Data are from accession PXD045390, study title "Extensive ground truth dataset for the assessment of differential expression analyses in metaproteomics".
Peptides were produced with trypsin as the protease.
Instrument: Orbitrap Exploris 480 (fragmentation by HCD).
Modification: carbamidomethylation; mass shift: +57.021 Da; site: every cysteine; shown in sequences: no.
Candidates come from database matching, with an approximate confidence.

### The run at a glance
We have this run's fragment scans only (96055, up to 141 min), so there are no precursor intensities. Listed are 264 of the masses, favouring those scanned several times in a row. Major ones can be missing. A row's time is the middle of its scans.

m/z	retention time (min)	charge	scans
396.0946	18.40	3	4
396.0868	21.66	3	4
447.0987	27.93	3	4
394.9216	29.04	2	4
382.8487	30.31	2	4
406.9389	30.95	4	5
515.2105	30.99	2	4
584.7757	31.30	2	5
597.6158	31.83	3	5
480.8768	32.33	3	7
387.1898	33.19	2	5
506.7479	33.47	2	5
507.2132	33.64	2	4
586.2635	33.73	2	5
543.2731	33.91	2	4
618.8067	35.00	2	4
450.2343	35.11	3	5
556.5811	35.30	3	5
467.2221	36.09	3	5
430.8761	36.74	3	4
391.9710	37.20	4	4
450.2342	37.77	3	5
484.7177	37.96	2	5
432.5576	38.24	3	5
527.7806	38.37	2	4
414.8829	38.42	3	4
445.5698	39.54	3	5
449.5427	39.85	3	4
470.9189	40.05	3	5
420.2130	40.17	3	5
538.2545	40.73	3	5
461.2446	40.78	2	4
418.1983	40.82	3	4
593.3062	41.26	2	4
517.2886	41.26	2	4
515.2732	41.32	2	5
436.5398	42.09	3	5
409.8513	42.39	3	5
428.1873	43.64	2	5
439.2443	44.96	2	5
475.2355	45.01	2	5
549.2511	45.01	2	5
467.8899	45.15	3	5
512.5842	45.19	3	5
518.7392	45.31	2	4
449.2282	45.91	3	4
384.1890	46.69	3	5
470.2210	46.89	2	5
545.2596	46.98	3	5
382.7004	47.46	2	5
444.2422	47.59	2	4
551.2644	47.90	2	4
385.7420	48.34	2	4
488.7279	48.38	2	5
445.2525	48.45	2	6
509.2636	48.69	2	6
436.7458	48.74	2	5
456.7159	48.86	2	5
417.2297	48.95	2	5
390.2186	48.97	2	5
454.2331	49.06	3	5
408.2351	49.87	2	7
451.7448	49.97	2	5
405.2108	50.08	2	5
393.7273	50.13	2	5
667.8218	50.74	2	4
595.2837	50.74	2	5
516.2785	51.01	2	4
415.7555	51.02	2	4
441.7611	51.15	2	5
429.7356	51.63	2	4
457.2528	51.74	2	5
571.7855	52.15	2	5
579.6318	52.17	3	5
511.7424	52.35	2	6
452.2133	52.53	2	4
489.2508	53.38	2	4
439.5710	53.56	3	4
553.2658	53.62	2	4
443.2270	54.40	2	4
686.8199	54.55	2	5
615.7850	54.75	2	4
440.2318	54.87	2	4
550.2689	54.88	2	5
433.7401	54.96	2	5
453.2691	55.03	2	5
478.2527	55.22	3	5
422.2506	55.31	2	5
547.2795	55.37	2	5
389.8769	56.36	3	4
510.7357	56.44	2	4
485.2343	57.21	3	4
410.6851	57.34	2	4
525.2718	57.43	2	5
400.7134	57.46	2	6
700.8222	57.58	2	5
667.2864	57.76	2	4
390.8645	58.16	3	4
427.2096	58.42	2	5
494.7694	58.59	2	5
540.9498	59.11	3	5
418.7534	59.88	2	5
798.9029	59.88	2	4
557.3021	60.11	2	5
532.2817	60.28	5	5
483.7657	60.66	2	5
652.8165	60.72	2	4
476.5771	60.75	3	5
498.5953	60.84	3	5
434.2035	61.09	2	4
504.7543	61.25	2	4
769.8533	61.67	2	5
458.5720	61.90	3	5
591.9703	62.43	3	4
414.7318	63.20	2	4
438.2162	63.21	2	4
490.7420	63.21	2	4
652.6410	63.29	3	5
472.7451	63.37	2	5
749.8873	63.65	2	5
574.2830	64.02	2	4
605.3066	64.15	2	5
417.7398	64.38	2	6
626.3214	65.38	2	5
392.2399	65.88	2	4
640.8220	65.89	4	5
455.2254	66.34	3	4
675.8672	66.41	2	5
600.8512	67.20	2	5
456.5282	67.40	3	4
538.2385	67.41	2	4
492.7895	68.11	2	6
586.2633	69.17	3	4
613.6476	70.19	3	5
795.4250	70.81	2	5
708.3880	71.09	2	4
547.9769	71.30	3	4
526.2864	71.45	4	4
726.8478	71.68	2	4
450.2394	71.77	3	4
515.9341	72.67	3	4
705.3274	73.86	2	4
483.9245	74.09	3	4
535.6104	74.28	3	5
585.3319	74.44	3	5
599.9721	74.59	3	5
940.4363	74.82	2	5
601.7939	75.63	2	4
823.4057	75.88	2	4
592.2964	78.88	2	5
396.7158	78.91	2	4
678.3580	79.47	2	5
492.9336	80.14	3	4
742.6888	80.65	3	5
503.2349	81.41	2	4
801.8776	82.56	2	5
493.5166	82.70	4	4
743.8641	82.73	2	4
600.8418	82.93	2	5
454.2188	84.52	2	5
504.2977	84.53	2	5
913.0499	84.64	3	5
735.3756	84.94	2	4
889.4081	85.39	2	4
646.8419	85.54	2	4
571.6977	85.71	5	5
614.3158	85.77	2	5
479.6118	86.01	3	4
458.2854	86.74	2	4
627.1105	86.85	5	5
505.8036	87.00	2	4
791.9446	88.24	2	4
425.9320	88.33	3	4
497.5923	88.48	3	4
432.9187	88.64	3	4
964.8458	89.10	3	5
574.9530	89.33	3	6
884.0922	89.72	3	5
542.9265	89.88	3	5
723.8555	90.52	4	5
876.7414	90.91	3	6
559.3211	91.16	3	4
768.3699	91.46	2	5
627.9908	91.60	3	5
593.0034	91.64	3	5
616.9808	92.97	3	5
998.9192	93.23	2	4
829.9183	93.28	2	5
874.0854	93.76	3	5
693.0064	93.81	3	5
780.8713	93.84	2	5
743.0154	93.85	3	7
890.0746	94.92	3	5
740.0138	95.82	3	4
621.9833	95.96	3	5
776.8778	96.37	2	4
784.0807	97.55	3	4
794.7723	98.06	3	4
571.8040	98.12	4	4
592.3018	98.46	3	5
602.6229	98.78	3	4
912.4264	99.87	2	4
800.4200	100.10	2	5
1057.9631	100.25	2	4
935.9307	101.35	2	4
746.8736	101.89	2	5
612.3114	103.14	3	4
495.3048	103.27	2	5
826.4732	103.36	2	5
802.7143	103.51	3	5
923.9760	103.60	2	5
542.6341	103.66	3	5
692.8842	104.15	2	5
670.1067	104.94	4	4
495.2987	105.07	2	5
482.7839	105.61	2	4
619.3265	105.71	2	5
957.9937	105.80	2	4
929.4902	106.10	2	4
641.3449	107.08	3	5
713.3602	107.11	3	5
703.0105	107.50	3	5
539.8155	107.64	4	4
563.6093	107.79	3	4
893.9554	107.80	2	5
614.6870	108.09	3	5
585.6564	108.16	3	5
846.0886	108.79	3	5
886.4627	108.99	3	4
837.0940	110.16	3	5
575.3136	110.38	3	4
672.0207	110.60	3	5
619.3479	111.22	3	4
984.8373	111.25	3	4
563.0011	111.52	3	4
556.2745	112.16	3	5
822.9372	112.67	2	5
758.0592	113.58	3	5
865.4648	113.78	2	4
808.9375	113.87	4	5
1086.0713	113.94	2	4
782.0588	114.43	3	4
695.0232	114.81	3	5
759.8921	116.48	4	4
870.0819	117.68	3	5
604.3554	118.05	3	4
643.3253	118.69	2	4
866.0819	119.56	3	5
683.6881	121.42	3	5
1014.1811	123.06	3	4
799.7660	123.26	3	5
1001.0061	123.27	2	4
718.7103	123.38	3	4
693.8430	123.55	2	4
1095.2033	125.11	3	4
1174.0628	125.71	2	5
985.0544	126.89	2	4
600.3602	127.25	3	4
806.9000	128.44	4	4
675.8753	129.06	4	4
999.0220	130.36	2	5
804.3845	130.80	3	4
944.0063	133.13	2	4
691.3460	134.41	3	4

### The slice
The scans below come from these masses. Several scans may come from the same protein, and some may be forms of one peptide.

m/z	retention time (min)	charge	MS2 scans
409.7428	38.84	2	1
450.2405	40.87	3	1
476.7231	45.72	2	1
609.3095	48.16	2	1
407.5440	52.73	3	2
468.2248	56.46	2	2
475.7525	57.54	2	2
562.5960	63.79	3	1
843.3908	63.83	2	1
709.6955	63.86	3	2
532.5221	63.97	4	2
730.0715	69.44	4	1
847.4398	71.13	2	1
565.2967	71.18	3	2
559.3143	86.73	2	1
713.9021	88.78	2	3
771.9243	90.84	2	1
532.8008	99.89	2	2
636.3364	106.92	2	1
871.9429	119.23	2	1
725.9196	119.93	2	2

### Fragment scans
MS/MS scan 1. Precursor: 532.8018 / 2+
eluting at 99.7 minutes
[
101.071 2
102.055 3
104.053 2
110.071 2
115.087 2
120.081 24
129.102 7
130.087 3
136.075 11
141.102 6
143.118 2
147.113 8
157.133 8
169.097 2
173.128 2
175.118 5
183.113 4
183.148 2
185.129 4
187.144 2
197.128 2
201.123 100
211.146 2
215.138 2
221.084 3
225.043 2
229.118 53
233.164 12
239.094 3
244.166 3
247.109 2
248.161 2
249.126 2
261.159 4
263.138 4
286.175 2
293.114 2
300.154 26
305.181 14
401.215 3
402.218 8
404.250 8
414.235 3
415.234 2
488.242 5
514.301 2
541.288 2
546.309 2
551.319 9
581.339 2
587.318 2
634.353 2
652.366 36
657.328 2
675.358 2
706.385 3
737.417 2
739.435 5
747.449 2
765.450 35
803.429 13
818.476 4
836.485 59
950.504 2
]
Top hit: DLALTFVGTK
Match confidence: confident
Peak assignments: 147.113 y1; 248.161 y2; 305.181 y3; 404.250 y4; 551.319 y5; 652.366 y6; 765.450 y7; 836.485 y8; 229.118 b2; 300.154 b3; 129.102 y1-H2O; 130.087 y1-NH3; 634.353 y6-H2O; 818.476 y8-H2O; 201.123 a2; 157.133 int. LA-CO; 185.129 int. LA; 187.144 int. LT-CO; 197.128 int. LT-H2O; 215.138 int. LT; 286.175 int. ALT; 120.081 imm(F)

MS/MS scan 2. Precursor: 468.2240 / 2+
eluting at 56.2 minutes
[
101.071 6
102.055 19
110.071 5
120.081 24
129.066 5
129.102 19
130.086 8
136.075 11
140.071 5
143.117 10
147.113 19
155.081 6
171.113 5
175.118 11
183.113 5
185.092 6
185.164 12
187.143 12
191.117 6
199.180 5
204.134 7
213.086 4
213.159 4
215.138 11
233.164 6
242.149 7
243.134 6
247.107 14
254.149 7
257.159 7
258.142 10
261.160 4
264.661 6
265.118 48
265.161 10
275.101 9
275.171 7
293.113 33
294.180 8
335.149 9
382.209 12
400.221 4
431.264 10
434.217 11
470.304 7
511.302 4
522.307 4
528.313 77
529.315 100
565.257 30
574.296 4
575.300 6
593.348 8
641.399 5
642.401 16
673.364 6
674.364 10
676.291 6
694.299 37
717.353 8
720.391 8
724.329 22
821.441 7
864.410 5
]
Top hit: AGLEMVCR
Match confidence: confident
Peak assignments: 175.118 y1; 335.149 y2; 434.217 y3; 565.257 y4; 694.299 y5; 864.410 y7; 129.066 b2; 242.149 b3; 676.291 y5-H2O; 101.071 a2; 102.055 imm(E)

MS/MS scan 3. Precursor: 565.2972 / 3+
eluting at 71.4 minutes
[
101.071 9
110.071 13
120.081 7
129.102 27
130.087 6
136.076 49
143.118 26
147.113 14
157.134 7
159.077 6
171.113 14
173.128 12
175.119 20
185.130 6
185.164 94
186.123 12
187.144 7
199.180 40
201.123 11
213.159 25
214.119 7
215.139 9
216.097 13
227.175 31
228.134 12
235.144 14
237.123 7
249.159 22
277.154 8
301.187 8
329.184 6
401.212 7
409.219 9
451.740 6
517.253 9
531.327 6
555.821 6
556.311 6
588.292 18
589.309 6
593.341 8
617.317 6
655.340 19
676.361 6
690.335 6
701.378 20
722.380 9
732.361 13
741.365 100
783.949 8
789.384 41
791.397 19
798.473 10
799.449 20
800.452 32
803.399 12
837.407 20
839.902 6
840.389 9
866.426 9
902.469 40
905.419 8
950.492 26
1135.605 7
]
Top hit: LVGDSSGKLDEALYAR
Match confidence: confident
Peak assignments: 175.119 y1; 409.219 y3; 593.341 y5; 722.380 y6; 837.407 y7; 950.492 y8; 1135.605 y10; 655.340 y12^2; 741.365 y14^2; 213.159 b2; 732.361 y14-H2O^2; 185.164 a2; 136.076 imm(Y)

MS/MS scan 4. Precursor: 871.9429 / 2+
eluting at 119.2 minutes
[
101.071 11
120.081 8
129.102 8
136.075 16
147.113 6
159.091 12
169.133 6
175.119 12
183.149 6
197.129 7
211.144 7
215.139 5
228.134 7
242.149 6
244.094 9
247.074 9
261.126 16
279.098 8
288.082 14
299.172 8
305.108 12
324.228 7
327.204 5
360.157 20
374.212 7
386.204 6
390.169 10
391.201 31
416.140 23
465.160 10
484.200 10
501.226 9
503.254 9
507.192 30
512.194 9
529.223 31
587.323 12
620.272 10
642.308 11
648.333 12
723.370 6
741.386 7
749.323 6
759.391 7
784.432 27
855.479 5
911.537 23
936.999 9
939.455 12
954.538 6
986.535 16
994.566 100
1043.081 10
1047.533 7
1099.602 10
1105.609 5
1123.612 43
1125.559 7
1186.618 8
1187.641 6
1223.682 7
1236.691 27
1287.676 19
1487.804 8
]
Top hit: DMLM(+15.99)IEPLPAIEAQR
Match confidence: tentative
Runners-up: DMLM(+15.99)IEPLPALEAQR, tentative
The sequence fits with Ile and with Leu.
Peak assignments (best match): 175.119 y1; 374.212 y3; 503.254 y4; 784.432 y7; 994.566 y9; 1123.612 y10; 1236.691 y11; 247.074 b2; 360.157 b3; 507.192 b4; 620.272 b5; 749.323 b6; 1105.609 y10-H2O; 390.169 int. M(+15.99)IE; 101.071 imm(Q)

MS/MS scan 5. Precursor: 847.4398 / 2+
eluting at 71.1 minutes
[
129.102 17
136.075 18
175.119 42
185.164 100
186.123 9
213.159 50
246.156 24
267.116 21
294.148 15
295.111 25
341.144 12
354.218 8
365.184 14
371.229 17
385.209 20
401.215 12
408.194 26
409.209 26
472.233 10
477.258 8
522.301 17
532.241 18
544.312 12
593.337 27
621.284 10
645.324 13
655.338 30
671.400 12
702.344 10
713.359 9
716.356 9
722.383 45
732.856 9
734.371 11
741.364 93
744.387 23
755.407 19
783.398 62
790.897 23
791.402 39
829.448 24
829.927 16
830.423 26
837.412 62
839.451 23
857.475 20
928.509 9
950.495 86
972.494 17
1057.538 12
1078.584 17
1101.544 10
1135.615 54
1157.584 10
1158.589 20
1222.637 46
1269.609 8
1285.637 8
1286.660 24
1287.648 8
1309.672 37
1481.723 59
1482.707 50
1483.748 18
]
The same neutral mass as scan 3, in a different charge state and at about the same time. The peaks in common include scan 3's y1, y5, y6, y7, y8, y10, y12^2 and y14^2.
Top hit: LVGDSSGKLDEALYAR
Match confidence: confident
Peak assignments: 175.119 y1; 246.156 y2; 522.301 y4; 593.337 y5; 722.383 y6; 837.412 y7; 950.495 y8; 1078.584 y9; 1135.615 y10; 1222.637 y11; 1309.672 y12; 655.338 y12^2; 1481.723 y14; 741.364 y14^2; 790.897 y15^2; 213.159 b2; 385.209 b4; 472.233 b5; 744.387 b8; 857.475 b9; 972.494 b10; 1101.544 b11; 732.856 y14-NH3^2; 839.451 b9-H2O; 716.356 b14-NH3^2; 185.164 a2; 186.123 int. GK; 136.075 imm(Y); 791.402 y15^2+i

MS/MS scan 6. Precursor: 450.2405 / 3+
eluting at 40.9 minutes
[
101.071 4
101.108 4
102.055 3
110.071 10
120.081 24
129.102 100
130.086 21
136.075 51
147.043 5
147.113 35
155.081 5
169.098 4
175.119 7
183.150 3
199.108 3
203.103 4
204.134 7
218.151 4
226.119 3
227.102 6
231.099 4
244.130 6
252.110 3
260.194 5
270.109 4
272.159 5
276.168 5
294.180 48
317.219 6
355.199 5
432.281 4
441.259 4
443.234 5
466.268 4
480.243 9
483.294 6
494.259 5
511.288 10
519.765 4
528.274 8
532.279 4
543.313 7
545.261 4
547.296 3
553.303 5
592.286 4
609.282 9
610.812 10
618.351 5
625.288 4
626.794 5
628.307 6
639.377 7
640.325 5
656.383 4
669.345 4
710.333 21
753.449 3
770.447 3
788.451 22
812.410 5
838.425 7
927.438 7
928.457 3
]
Top hit: KDGPIKTEADFK
Match confidence: confident
Peak assignments: 147.113 y1; 294.180 y2; 480.243 y4; 609.282 y5; 710.333 y6; 838.425 y7; 553.303 y10^2; 610.812 y11^2; 244.130 b2; 511.288 b5; 639.377 b6; 528.274 b10^2; 129.102 y1-H2O; 130.086 y1-NH3; 276.168 y2-H2O; 226.119 b2-H2O; 227.102 b2-NH3; 494.259 b5-NH3; 519.765 b10-NH3^2; 101.108 a1; 483.294 a5; 270.109 int. DGP; 102.055 imm(E); 120.081 imm(F)

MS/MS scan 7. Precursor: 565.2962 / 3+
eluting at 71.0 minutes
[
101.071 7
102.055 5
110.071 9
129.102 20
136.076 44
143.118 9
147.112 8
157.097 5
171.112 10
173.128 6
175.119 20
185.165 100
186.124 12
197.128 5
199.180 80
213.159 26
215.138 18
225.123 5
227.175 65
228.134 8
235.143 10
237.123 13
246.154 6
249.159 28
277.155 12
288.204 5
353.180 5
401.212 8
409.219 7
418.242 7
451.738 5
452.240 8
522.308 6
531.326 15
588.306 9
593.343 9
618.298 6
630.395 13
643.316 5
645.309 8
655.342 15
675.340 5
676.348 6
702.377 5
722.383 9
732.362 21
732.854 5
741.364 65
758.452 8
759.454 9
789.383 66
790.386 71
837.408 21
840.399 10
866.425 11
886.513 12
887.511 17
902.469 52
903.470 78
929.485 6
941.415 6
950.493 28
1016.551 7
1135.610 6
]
The same neutral mass as scan 5, at another charge and at about the same time. Shared peaks include that scan's y4, y5, y6, y7, y8, y10, y12^2 and y14^2.
Top hit: LVGDSSGKLDEALYAR
Match confidence: confident
Peak assignments: 175.119 y1; 246.154 y2; 409.219 y3; 522.308 y4; 593.343 y5; 722.383 y6; 837.408 y7; 950.493 y8; 1135.610 y10; 655.342 y12^2; 741.364 y14^2; 213.159 b2; 353.180 y6-NH3^2; 732.362 y14-H2O^2; 732.854 y14-NH3^2; 185.165 a2; 102.055 imm(E); 136.076 imm(Y)

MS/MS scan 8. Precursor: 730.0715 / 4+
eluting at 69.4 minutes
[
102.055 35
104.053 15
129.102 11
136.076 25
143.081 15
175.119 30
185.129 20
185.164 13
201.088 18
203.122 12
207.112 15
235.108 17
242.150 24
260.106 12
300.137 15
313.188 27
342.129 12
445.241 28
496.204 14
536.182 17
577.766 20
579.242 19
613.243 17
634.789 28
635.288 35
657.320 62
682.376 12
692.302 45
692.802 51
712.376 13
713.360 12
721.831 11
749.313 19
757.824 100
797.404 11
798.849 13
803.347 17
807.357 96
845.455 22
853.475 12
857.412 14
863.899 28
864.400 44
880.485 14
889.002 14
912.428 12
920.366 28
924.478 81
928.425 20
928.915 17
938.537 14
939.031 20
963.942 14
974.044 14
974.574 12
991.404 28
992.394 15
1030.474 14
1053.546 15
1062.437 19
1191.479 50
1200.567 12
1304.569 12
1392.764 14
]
Top hit: YATENPDEAAEIVMDNGGQDDNHQKR
Match confidence: confident
Peak assignments: 175.119 y1; 682.376 y5; 797.404 y6; 912.428 y7; 577.766 y10^2; 634.789 y11^2; 692.302 y12^2; 757.824 y13^2; 807.357 y14^2; 863.899 y15^2; 928.425 y16^2; 963.942 y17^2; 235.108 b2; 579.242 b5; 920.366 b8; 991.404 b9; 1062.437 b10; 1191.479 b11; 1304.569 b12; 749.313 y13-NH3^2; 798.849 y14-NH3^2; 207.112 a2; 143.081 int. AA; 201.088 int. EA; 342.129 int. PDE; 613.243 int. PDEAAE; 102.055 imm(E); 104.053 imm(M); 136.076 imm(Y); 635.288 y11^2+i; 692.802 y12^2+i; 864.400 y15^2+i
Likely also present: VCM(+15.99)EPGIPDPNSK/2 at m/z 730.33, with 260.106 b2; 445.241 y4; 536.182 b4; 657.320 y6; 803.347 b7; 924.478 y9

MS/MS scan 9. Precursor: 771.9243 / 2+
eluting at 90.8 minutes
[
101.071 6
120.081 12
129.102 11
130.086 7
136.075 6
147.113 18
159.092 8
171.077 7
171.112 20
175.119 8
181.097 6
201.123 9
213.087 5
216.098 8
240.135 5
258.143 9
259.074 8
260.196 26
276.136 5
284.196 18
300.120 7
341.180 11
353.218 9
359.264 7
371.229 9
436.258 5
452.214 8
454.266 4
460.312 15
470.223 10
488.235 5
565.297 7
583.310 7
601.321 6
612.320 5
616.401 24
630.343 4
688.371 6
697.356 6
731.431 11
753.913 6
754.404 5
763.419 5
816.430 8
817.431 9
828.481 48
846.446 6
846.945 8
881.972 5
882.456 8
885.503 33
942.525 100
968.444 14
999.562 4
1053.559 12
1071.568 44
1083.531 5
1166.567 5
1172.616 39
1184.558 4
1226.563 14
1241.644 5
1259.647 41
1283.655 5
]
Top hit: LGLSTEGGPN(+0.98)GVTVLK
Match confidence: confident
Peak assignments: 147.113 y1; 260.196 y2; 359.264 y3; 460.312 y4; 616.401 y6; 731.431 y7; 828.481 y8; 885.503 y9; 942.525 y10; 1071.568 y11; 1172.616 y12; 1259.647 y13; 171.112 b2; 284.196 b3; 371.229 b4; 601.321 b6; 1083.531 b12; 1283.655 b14; 129.102 y1-H2O; 130.086 y1-NH3; 1053.559 y11-H2O; 1241.644 y13-H2O; 353.218 b4-H2O; 454.266 b5-H2O; 583.310 b6-H2O; 697.356 b8-H2O; 1166.567 b13-H2O; 201.123 int. LS; 213.087 int. PN(+0.98); 240.135 int. GLS-H2O; 258.143 int. GLS; 470.223 int. PN(+0.98)GVT

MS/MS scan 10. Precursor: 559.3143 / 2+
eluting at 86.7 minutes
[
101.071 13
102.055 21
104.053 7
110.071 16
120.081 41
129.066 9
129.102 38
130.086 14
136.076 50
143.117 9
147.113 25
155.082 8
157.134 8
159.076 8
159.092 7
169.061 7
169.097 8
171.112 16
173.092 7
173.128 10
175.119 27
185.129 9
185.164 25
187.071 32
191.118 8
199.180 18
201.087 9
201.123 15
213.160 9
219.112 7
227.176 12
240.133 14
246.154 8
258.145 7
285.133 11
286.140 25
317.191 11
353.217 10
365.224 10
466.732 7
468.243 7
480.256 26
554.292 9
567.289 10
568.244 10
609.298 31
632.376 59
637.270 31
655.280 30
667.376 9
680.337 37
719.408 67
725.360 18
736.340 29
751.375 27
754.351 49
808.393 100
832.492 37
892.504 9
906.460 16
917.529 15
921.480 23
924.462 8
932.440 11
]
Top hit: EGVISPGIFAK
Match confidence: confident
Peak assignments: 147.113 y1; 632.376 y6; 719.408 y7; 832.492 y8; 187.071 b2; 286.140 b3; 129.102 y1-H2O; 130.086 y1-NH3; 201.123 y2-NH3; 169.061 b2-H2O; 468.243 b5-H2O; 102.055 a1; 159.076 a2; 258.145 a3; 120.081 imm(F)
Likely also present: HFGPESVIGAAEYAAR/3 at m/z 558.95, with 175.119 y1; 246.154 y2; 285.133 b2; 317.191 y3; 480.256 y4; 609.298 y5; 655.280 b6; 680.337 y6; 751.375 y7; 754.351 b7; 808.393 y8; 921.480 y9; 924.462 b9

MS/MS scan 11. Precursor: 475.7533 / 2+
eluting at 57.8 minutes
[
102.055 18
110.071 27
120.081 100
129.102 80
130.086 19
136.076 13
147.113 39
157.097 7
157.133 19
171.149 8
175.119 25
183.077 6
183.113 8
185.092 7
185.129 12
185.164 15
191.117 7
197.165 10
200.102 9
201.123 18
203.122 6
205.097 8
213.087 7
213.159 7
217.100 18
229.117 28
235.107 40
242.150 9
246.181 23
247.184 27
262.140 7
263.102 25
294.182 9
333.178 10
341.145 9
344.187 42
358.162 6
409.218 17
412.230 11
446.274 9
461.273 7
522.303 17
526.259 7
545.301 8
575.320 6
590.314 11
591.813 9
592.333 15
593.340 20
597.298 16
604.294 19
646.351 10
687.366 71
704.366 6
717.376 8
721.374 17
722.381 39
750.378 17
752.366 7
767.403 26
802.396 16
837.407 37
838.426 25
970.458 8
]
Compared with scan 5, the neutral mass is about 743.37 Da lighter. Recurring here: that scan's y1, y4, y5, y6 and y7. Moved by the same mass: scan 5's b10 to 229.117 (b2 here), b11 to 358.162 (b3 here).
Top hit: LDEALYAR
Match confidence: confident
Peak assignments: 175.119 y1; 409.218 y3; 522.303 y4; 593.340 y5; 722.381 y6; 837.407 y7; 229.117 b2; 358.162 b3; 704.366 y6-H2O; 201.123 a2; 102.055 imm(E); 136.076 imm(Y)
Likely also present: FDPENLSK/2 at m/z 475.23, with 147.113 y1; 263.102 b2; 461.273 y4; 590.314 y5; 687.366 y6; 802.396 y7

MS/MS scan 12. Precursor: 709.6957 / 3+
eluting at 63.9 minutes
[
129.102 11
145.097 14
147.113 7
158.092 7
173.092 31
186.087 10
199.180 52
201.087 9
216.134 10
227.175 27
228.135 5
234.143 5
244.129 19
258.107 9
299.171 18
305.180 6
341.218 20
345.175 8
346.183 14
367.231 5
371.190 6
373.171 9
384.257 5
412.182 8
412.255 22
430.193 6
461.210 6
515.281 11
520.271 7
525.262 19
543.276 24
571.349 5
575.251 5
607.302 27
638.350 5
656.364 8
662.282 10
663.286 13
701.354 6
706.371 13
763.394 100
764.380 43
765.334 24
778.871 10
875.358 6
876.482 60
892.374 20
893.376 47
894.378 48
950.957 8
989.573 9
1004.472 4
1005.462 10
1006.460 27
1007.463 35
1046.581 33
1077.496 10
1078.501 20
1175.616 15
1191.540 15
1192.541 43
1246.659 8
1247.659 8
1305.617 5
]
Top hit: IISKEPSGAWTHDITDAASK
Match confidence: fairly confident
Peak assignments: 147.113 y1; 234.143 y2; 305.180 y3; 778.871 y15^2; 950.957 y18^2; 227.175 b2; 571.349 b5; 129.102 y1-H2O; 216.134 y2-H2O; 199.180 a2
Likely also present: TAAEGLIGVSSQGTK/2 at m/z 709.88, with 173.092 b2; 244.129 b3; 373.171 b4; 430.193 b5; 520.271 y5; 543.276 b6; 607.302 y6; 656.364 b7; 706.371 y7; 763.394 y8; 876.482 y9; 1046.581 y11; 1246.659 y13

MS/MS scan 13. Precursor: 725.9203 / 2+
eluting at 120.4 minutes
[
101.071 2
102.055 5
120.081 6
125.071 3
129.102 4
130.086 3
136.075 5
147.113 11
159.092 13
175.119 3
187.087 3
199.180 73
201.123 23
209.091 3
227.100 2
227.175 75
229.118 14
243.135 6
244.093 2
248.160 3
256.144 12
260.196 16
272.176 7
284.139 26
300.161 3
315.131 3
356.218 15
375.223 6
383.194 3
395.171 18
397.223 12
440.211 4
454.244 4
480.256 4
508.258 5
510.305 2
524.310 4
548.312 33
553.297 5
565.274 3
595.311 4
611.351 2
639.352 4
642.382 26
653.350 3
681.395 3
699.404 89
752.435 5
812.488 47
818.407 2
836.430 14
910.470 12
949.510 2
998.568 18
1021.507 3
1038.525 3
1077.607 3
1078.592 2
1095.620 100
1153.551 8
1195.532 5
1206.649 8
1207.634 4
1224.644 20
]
Top hit: LLEPWLGPGLDLK
Match confidence: confident
Peak assignments: 147.113 y1; 260.196 y2; 375.223 y3; 642.382 y6; 699.404 y7; 812.488 y8; 998.568 y9; 1095.620 y10; 548.312 y10^2; 227.175 b2; 356.218 b3; 639.352 b5; 752.435 b6; 129.102 y1-H2O; 130.086 y1-NH3; 681.395 y7-H2O; 1077.607 y10-H2O; 1078.592 y10-NH3; 1206.649 y11-H2O; 1207.634 y11-NH3; 199.180 a2; 611.351 a5; 209.091 int. EP-H2O; 227.100 int. EP; 243.135 int. LE; 256.144 int. PW-CO; 284.139 int. PW; 383.194 int. PGLD; 397.223 int. PWL; 454.244 int. PWLG; 102.055 imm(E); 159.092 imm(W)
Likely also present: DLADQWAEYLTK/2 at m/z 726.85, with 229.118 b2; 248.160 y2; 524.310 y4; 653.350 y5; 910.470 y7; 1038.525 y8; 1153.551 y9

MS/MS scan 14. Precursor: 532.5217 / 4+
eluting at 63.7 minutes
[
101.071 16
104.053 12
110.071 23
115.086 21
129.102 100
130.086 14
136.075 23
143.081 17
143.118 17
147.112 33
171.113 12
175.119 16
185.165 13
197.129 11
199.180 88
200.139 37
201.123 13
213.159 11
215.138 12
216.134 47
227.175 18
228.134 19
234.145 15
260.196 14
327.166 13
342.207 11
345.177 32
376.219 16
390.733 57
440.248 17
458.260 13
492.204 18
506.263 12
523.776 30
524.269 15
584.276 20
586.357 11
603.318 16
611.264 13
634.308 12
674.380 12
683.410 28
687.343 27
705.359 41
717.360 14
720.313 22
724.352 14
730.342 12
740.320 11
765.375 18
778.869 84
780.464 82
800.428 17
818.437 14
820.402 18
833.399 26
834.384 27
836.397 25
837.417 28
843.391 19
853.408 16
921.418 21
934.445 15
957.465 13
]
Same neutral mass as scan 12, in a different charge state and at about the same time. Shared peaks include that scan's b2, y1, y2 and y15^2.
Top hit: IISKEPSGAWTHDITDAASK
Match confidence: fairly confident
Peak assignments: 147.112 y1; 234.145 y2; 376.219 y4; 820.402 y8; 957.465 y9; 730.342 y14^2; 778.869 y15^2; 843.391 y16^2; 634.308 y18^3; 227.175 b2; 129.102 y1-H2O; 130.086 y1-NH3; 216.134 y2-H2O; 834.384 y16-H2O^2; 199.180 a2; 327.166 int. SKE-H2O; 345.177 int. SKE; 458.260 int. ISKE; 110.071 imm(H)
Likely also present: QPDPAPVIPPPVDKK/3 at m/z 533.30, with 586.357 y5; 683.410 y6; 705.359 b7; 780.464 y7; 818.437 b8

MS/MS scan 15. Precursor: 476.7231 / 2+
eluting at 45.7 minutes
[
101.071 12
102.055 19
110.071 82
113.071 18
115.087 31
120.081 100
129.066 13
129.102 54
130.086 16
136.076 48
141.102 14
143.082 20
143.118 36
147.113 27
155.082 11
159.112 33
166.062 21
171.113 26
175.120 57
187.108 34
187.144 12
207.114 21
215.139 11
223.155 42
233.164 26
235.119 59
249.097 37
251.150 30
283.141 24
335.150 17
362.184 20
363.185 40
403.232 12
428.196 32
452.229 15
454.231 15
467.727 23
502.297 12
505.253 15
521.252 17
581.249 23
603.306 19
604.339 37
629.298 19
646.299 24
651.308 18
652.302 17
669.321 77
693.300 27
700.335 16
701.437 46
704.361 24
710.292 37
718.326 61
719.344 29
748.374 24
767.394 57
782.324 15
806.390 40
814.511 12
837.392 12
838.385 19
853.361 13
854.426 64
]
Top hit: AGLEM(+15.99)VCR with an M+1 precursor
Match confidence: leaning
Runners-up: M(+15.99)TSDVLDR, doubtful
Different peptides fit this precursor.
Peak assignments (best match): 175.120 y1; 335.150 y2; 581.249 y4; 710.292 y5; 129.066 b2; 646.299 y5-CH4SO; 454.231 b5-CH4SO; 101.071 a2; 102.055 imm(E)

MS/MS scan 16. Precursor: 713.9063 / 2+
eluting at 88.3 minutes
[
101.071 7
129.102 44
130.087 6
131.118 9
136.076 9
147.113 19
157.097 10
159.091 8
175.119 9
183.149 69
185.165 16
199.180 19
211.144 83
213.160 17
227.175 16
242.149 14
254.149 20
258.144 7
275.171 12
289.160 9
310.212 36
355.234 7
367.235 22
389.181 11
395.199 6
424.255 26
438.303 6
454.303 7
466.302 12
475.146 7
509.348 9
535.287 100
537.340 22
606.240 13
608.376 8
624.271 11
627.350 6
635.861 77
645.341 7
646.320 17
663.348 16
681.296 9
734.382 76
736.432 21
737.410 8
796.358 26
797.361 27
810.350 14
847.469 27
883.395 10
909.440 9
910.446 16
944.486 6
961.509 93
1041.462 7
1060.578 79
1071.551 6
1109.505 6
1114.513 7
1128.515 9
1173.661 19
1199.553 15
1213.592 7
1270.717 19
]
Top hit: GVPLVNIAQPYQK
Match confidence: confident
Peak assignments: 147.113 y1; 275.171 y2; 535.287 y4; 663.348 y5; 734.382 y6; 847.469 y7; 961.509 y8; 1060.578 y9; 1173.661 y10; 1270.717 y11; 635.861 y11^2; 157.097 b2; 254.149 b3; 367.235 b4; 466.302 b5; 130.087 y1-NH3; 258.144 y2-NH3; 646.320 y5-NH3; 944.486 y8-NH3; 627.350 y11-NH3^2; 129.102 a2; 183.149 int. PL-CO; 185.165 int. LV-CO; 211.144 int. PL; 213.160 int. LV; 310.212 int. VPL; 389.181 int. QPY; 424.255 int. PLVN; 537.340 int. PLVNI; 608.376 int. PLVNIA; 101.071 imm(Q); 136.076 imm(Y)

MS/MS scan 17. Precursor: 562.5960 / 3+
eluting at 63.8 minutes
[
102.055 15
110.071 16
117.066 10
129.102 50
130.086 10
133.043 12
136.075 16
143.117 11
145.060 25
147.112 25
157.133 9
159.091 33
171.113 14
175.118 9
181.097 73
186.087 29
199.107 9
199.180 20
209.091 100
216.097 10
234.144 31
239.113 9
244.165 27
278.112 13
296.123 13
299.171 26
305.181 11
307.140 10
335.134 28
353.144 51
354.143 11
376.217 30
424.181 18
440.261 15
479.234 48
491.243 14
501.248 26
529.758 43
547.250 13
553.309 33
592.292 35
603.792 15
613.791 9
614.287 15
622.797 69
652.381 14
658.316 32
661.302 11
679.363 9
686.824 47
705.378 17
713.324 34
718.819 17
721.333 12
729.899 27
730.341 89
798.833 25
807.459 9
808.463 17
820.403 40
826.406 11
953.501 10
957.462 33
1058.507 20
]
Against scan 14, this peptide measures about 441.29 Da lighter. Shared peaks include scan 14's y1, y2, y4, y8, y9 and y14^2.
Top hit: EPSGAWTHDITDAASK
Match confidence: confident
Peak assignments: 147.112 y1; 234.144 y2; 305.181 y3; 376.217 y4; 491.243 y5; 592.292 y6; 705.378 y7; 820.403 y8; 957.462 y9; 479.234 y9^2; 1058.507 y10; 529.758 y10^2; 622.797 y11^2; 658.316 y12^2; 686.824 y13^2; 730.341 y14^2; 129.102 y1-H2O; 130.086 y1-NH3; 613.791 y11-H2O^2; 614.287 y11-NH3^2; 721.333 y14-H2O^2; 209.091 b2-H2O; 296.123 b3-H2O; 353.144 b4-H2O; 424.181 b5-H2O; 102.055 a1; 199.107 a2; 117.066 int. SG-CO; 145.060 int. SG; 216.097 int. SGA; 239.113 int. TH; 354.143 int. THD; 110.071 imm(H); 159.091 imm(W)
Likely also present: GQIIPDPCPK/2 at m/z 562.79, with 186.087 b2; 244.165 y2; 299.171 b3; 501.248 y4; 713.324 y6; 826.406 y7

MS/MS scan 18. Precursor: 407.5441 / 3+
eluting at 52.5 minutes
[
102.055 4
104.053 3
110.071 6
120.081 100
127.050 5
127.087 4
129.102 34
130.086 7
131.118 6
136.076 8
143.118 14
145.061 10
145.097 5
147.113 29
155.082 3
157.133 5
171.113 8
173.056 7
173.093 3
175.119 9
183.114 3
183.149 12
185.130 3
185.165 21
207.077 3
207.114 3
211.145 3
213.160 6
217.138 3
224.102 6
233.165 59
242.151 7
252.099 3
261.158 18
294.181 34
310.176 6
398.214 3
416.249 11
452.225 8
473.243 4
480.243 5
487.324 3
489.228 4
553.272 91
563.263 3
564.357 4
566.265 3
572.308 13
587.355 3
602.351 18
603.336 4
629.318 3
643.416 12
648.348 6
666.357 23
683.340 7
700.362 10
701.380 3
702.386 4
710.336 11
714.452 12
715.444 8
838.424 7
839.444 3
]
Relative to scan 6, the neutral mass is about 128.09 Da lighter. The peaks in common include scan 6's y1, y2, y4, y6 and y7.
Top hit: DGPIKTEADFK
Match confidence: confident
Peak assignments: 147.113 y1; 294.181 y2; 480.243 y4; 710.336 y6; 838.424 y7; 173.056 b2; 129.102 y1-H2O; 130.086 y1-NH3; 252.099 b3-H2O; 145.061 a2; 102.055 imm(E); 120.081 imm(F)

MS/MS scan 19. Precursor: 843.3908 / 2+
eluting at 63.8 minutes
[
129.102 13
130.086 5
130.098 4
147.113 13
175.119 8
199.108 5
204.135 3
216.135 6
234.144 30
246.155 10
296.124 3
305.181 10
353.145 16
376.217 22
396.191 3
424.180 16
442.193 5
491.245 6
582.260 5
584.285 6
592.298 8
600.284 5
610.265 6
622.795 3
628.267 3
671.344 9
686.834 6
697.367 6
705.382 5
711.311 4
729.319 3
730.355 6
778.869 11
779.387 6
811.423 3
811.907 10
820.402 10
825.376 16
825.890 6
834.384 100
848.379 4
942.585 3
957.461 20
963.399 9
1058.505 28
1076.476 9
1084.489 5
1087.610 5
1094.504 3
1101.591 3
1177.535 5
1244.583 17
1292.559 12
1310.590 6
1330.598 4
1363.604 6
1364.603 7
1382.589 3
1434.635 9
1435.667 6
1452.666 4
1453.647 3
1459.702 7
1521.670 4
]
Same neutral mass as scan 17, in a different charge state and at about the same time. Recurring here: that scan's y6, y7, y8, y9, y10, y11^2, y13^2 and y14^2.
Top hit: EPSGAWTHDITDAASK
Match confidence: confident
Peak assignments: 147.113 y1; 234.144 y2; 305.181 y3; 376.217 y4; 491.245 y5; 592.298 y6; 705.382 y7; 820.402 y8; 957.461 y9; 1058.505 y10; 1244.583 y11; 622.795 y11^2; 686.834 y13^2; 1459.702 y14; 730.355 y14^2; 778.869 y15^2; 442.193 b5; 628.267 b6; 729.319 b7; 1094.504 b10; 1310.590 b12; 1452.666 b14; 129.102 y1-H2O; 130.086 y1-NH3; 216.135 y2-H2O; 296.124 b3-H2O; 353.145 b4-H2O; 424.180 b5-H2O; 610.265 b6-H2O; 711.311 b7-H2O; 848.379 b8-H2O; 963.399 b9-H2O; 1076.476 b10-H2O; 1177.535 b11-H2O; 1292.559 b12-H2O; 1363.604 b13-H2O; 1434.635 b14-H2O; 1521.670 b15-H2O; 199.108 a2; 834.384 precursor-H2O^2; 1364.603 b13-H2O+i

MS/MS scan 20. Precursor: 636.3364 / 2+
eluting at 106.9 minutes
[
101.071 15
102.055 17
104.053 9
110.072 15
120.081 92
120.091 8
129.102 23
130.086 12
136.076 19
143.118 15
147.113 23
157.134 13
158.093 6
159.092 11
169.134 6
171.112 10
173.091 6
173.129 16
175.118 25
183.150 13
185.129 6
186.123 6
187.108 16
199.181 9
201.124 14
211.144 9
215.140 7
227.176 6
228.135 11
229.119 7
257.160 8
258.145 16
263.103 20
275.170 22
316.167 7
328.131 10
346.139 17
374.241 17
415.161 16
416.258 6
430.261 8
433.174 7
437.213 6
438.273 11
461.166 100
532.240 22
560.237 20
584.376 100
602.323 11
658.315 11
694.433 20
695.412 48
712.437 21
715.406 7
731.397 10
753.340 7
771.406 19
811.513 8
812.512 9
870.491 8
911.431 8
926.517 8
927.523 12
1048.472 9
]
Top hit: (-17.03)-QSFDVQPLVQK
Match confidence: confident
Peak assignments: 147.113 y1; 275.170 y2; 374.241 y3; 584.376 y5; 712.437 y6; 811.513 y7; 926.517 y8; 346.139 b3; 461.166 b4; 560.237 b5; 129.102 y1-H2O; 130.086 y1-NH3; 257.160 y2-H2O; 258.145 y2-NH3; 695.412 y6-NH3; 328.131 b3-H2O; 433.174 a4; 532.240 a5; 183.150 int. PL-CO; 211.144 int. PL; 228.135 int. VQ; 263.103 int. FD; 438.273 int. VQPL; 101.071 imm(Q); 120.081 imm(F)

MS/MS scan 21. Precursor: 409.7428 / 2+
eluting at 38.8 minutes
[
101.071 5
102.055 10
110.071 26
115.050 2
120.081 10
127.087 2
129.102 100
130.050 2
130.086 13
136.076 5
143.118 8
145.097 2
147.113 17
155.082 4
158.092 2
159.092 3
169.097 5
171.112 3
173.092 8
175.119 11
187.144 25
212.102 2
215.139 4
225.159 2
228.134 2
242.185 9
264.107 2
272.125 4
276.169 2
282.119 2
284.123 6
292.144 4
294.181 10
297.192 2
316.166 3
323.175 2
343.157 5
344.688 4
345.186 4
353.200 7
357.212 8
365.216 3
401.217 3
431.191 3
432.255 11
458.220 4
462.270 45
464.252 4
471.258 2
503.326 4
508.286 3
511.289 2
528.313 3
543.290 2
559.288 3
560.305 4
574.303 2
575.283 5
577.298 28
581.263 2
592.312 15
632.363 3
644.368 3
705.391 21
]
Top hit: LKDPAFK
Match confidence: confident
Peak assignments: 147.113 y1; 294.181 y2; 365.216 y3; 462.270 y4; 577.298 y5; 705.391 y6; 353.200 y6^2; 242.185 b2; 357.212 b3; 129.102 y1-H2O; 130.086 y1-NH3; 276.169 y2-H2O; 559.288 y5-H2O; 344.688 y6-NH3^2; 225.159 b2-NH3; 284.123 int. DPA; 316.166 int. PAF; 431.191 int. DPAF; 120.081 imm(F)

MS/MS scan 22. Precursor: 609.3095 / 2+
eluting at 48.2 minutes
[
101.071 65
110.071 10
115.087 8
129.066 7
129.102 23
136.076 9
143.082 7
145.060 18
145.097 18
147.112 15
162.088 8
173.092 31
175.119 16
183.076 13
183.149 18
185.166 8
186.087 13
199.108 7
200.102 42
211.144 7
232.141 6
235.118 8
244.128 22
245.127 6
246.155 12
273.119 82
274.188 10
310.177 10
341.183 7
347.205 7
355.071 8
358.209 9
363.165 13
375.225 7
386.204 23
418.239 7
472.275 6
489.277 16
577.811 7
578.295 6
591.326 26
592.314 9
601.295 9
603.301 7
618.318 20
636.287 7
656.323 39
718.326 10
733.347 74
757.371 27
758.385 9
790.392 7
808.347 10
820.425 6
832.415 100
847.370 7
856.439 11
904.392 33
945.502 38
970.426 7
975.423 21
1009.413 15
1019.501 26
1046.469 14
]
Top hit: SGQIVDEAATAR
Match confidence: confident
Peak assignments: 175.119 y1; 246.155 y2; 347.205 y3; 418.239 y4; 489.277 y5; 618.318 y6; 733.347 y7; 832.415 y8; 945.502 y9; 145.060 b2; 273.119 b3; 386.204 b4; 601.295 y6-NH3; 245.127 a3; 358.209 a4; 101.071 imm(Q)
Likely also present: TAAAGEDANWGR/2 at m/z 609.78, with 173.092 b2; 232.141 y2; 244.128 b3; 603.301 y5; 718.326 y6; 847.370 y7; 904.392 y8; 975.423 y9; 1046.469 y10

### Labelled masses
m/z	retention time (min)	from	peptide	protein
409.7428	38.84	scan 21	LKDPAFK	Thiamine pyrimidine synthase (Q1MCW8)
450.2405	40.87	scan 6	KDGPIKTEADFK	Thiamine pyrimidine synthase (Q1MCW8)
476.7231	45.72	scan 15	AGLEM(+15.99)VCR with an M+1 precursor (uncertain)	Thiamine pyrimidine synthase (Q1MCW8), if the peptide is right
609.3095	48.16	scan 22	SGQIVDEAATAR	ftsX
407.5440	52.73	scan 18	DGPIKTEADFK	Thiamine pyrimidine synthase (Q1MCW8)
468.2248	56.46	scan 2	AGLEMVCR	Thiamine pyrimidine synthase (Q1MCW8)
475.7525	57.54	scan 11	LDEALYAR	Thiamine pyrimidine synthase (Q1MCW8)
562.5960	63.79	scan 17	EPSGAWTHDITDAASK	Thiamine pyrimidine synthase (Q1MCW8)
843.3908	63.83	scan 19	EPSGAWTHDITDAASK	Thiamine pyrimidine synthase (Q1MCW8)
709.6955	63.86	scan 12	IISKEPSGAWTHDITDAASK	Thiamine pyrimidine synthase (Q1MCW8)
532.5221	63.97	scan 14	IISKEPSGAWTHDITDAASK	Thiamine pyrimidine synthase (Q1MCW8)
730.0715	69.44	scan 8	YATENPDEAAEIVMDNGGQDDNHQKR	Thiamine pyrimidine synthase (Q1MCW8)
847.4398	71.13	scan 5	LVGDSSGKLDEALYAR	Thiamine pyrimidine synthase (Q1MCW8)
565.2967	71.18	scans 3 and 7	LVGDSSGKLDEALYAR	Thiamine pyrimidine synthase (Q1MCW8)
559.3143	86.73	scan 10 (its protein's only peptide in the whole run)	EGVISPGIFAK	Substrate binding protein (Q1M583) (rests on one peptide)
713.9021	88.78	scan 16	GVPLVNIAQPYQK	Thiamine pyrimidine synthase (Q1MCW8)
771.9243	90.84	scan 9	LGLSTEGGPN(+0.98)GVTVLK	Thiamine pyrimidine synthase (Q1MCW8)
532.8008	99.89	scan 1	DLALTFVGTK	ftsX
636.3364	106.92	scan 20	(-17.03)-QSFDVQPLVQK	Thiamine pyrimidine synthase (Q1MCW8)
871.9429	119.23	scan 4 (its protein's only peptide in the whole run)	DMLM(+15.99)IEPLPAIEAQR (I or L uncertain)	HD family hydrolase (Q1MJ41) (rests on one peptide)
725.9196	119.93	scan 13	LLEPWLGPGLDLK	ftsX

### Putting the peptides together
- Scans 1, 13 and 22: 3 peptides of Cell division protein homolog (ftsX, Q1MB65, Rhizobium johnstonii). These scans cover residues 99-133 of its 337 residues.
- Scans 2, 3, 5, 6, 7, 8, 9, 11, 12, 14, 16, 17, 18, 19, 20 and 21: 12 peptides of Thiamine pyrimidine synthase (RL3723, Q1MCW8, Rhizobium johnstonii). These scans cover residues 94-126, 148-174, 224-230, 246-271, 279-294 and 304-323 of its 323 residues. Scan 15 may belong here too.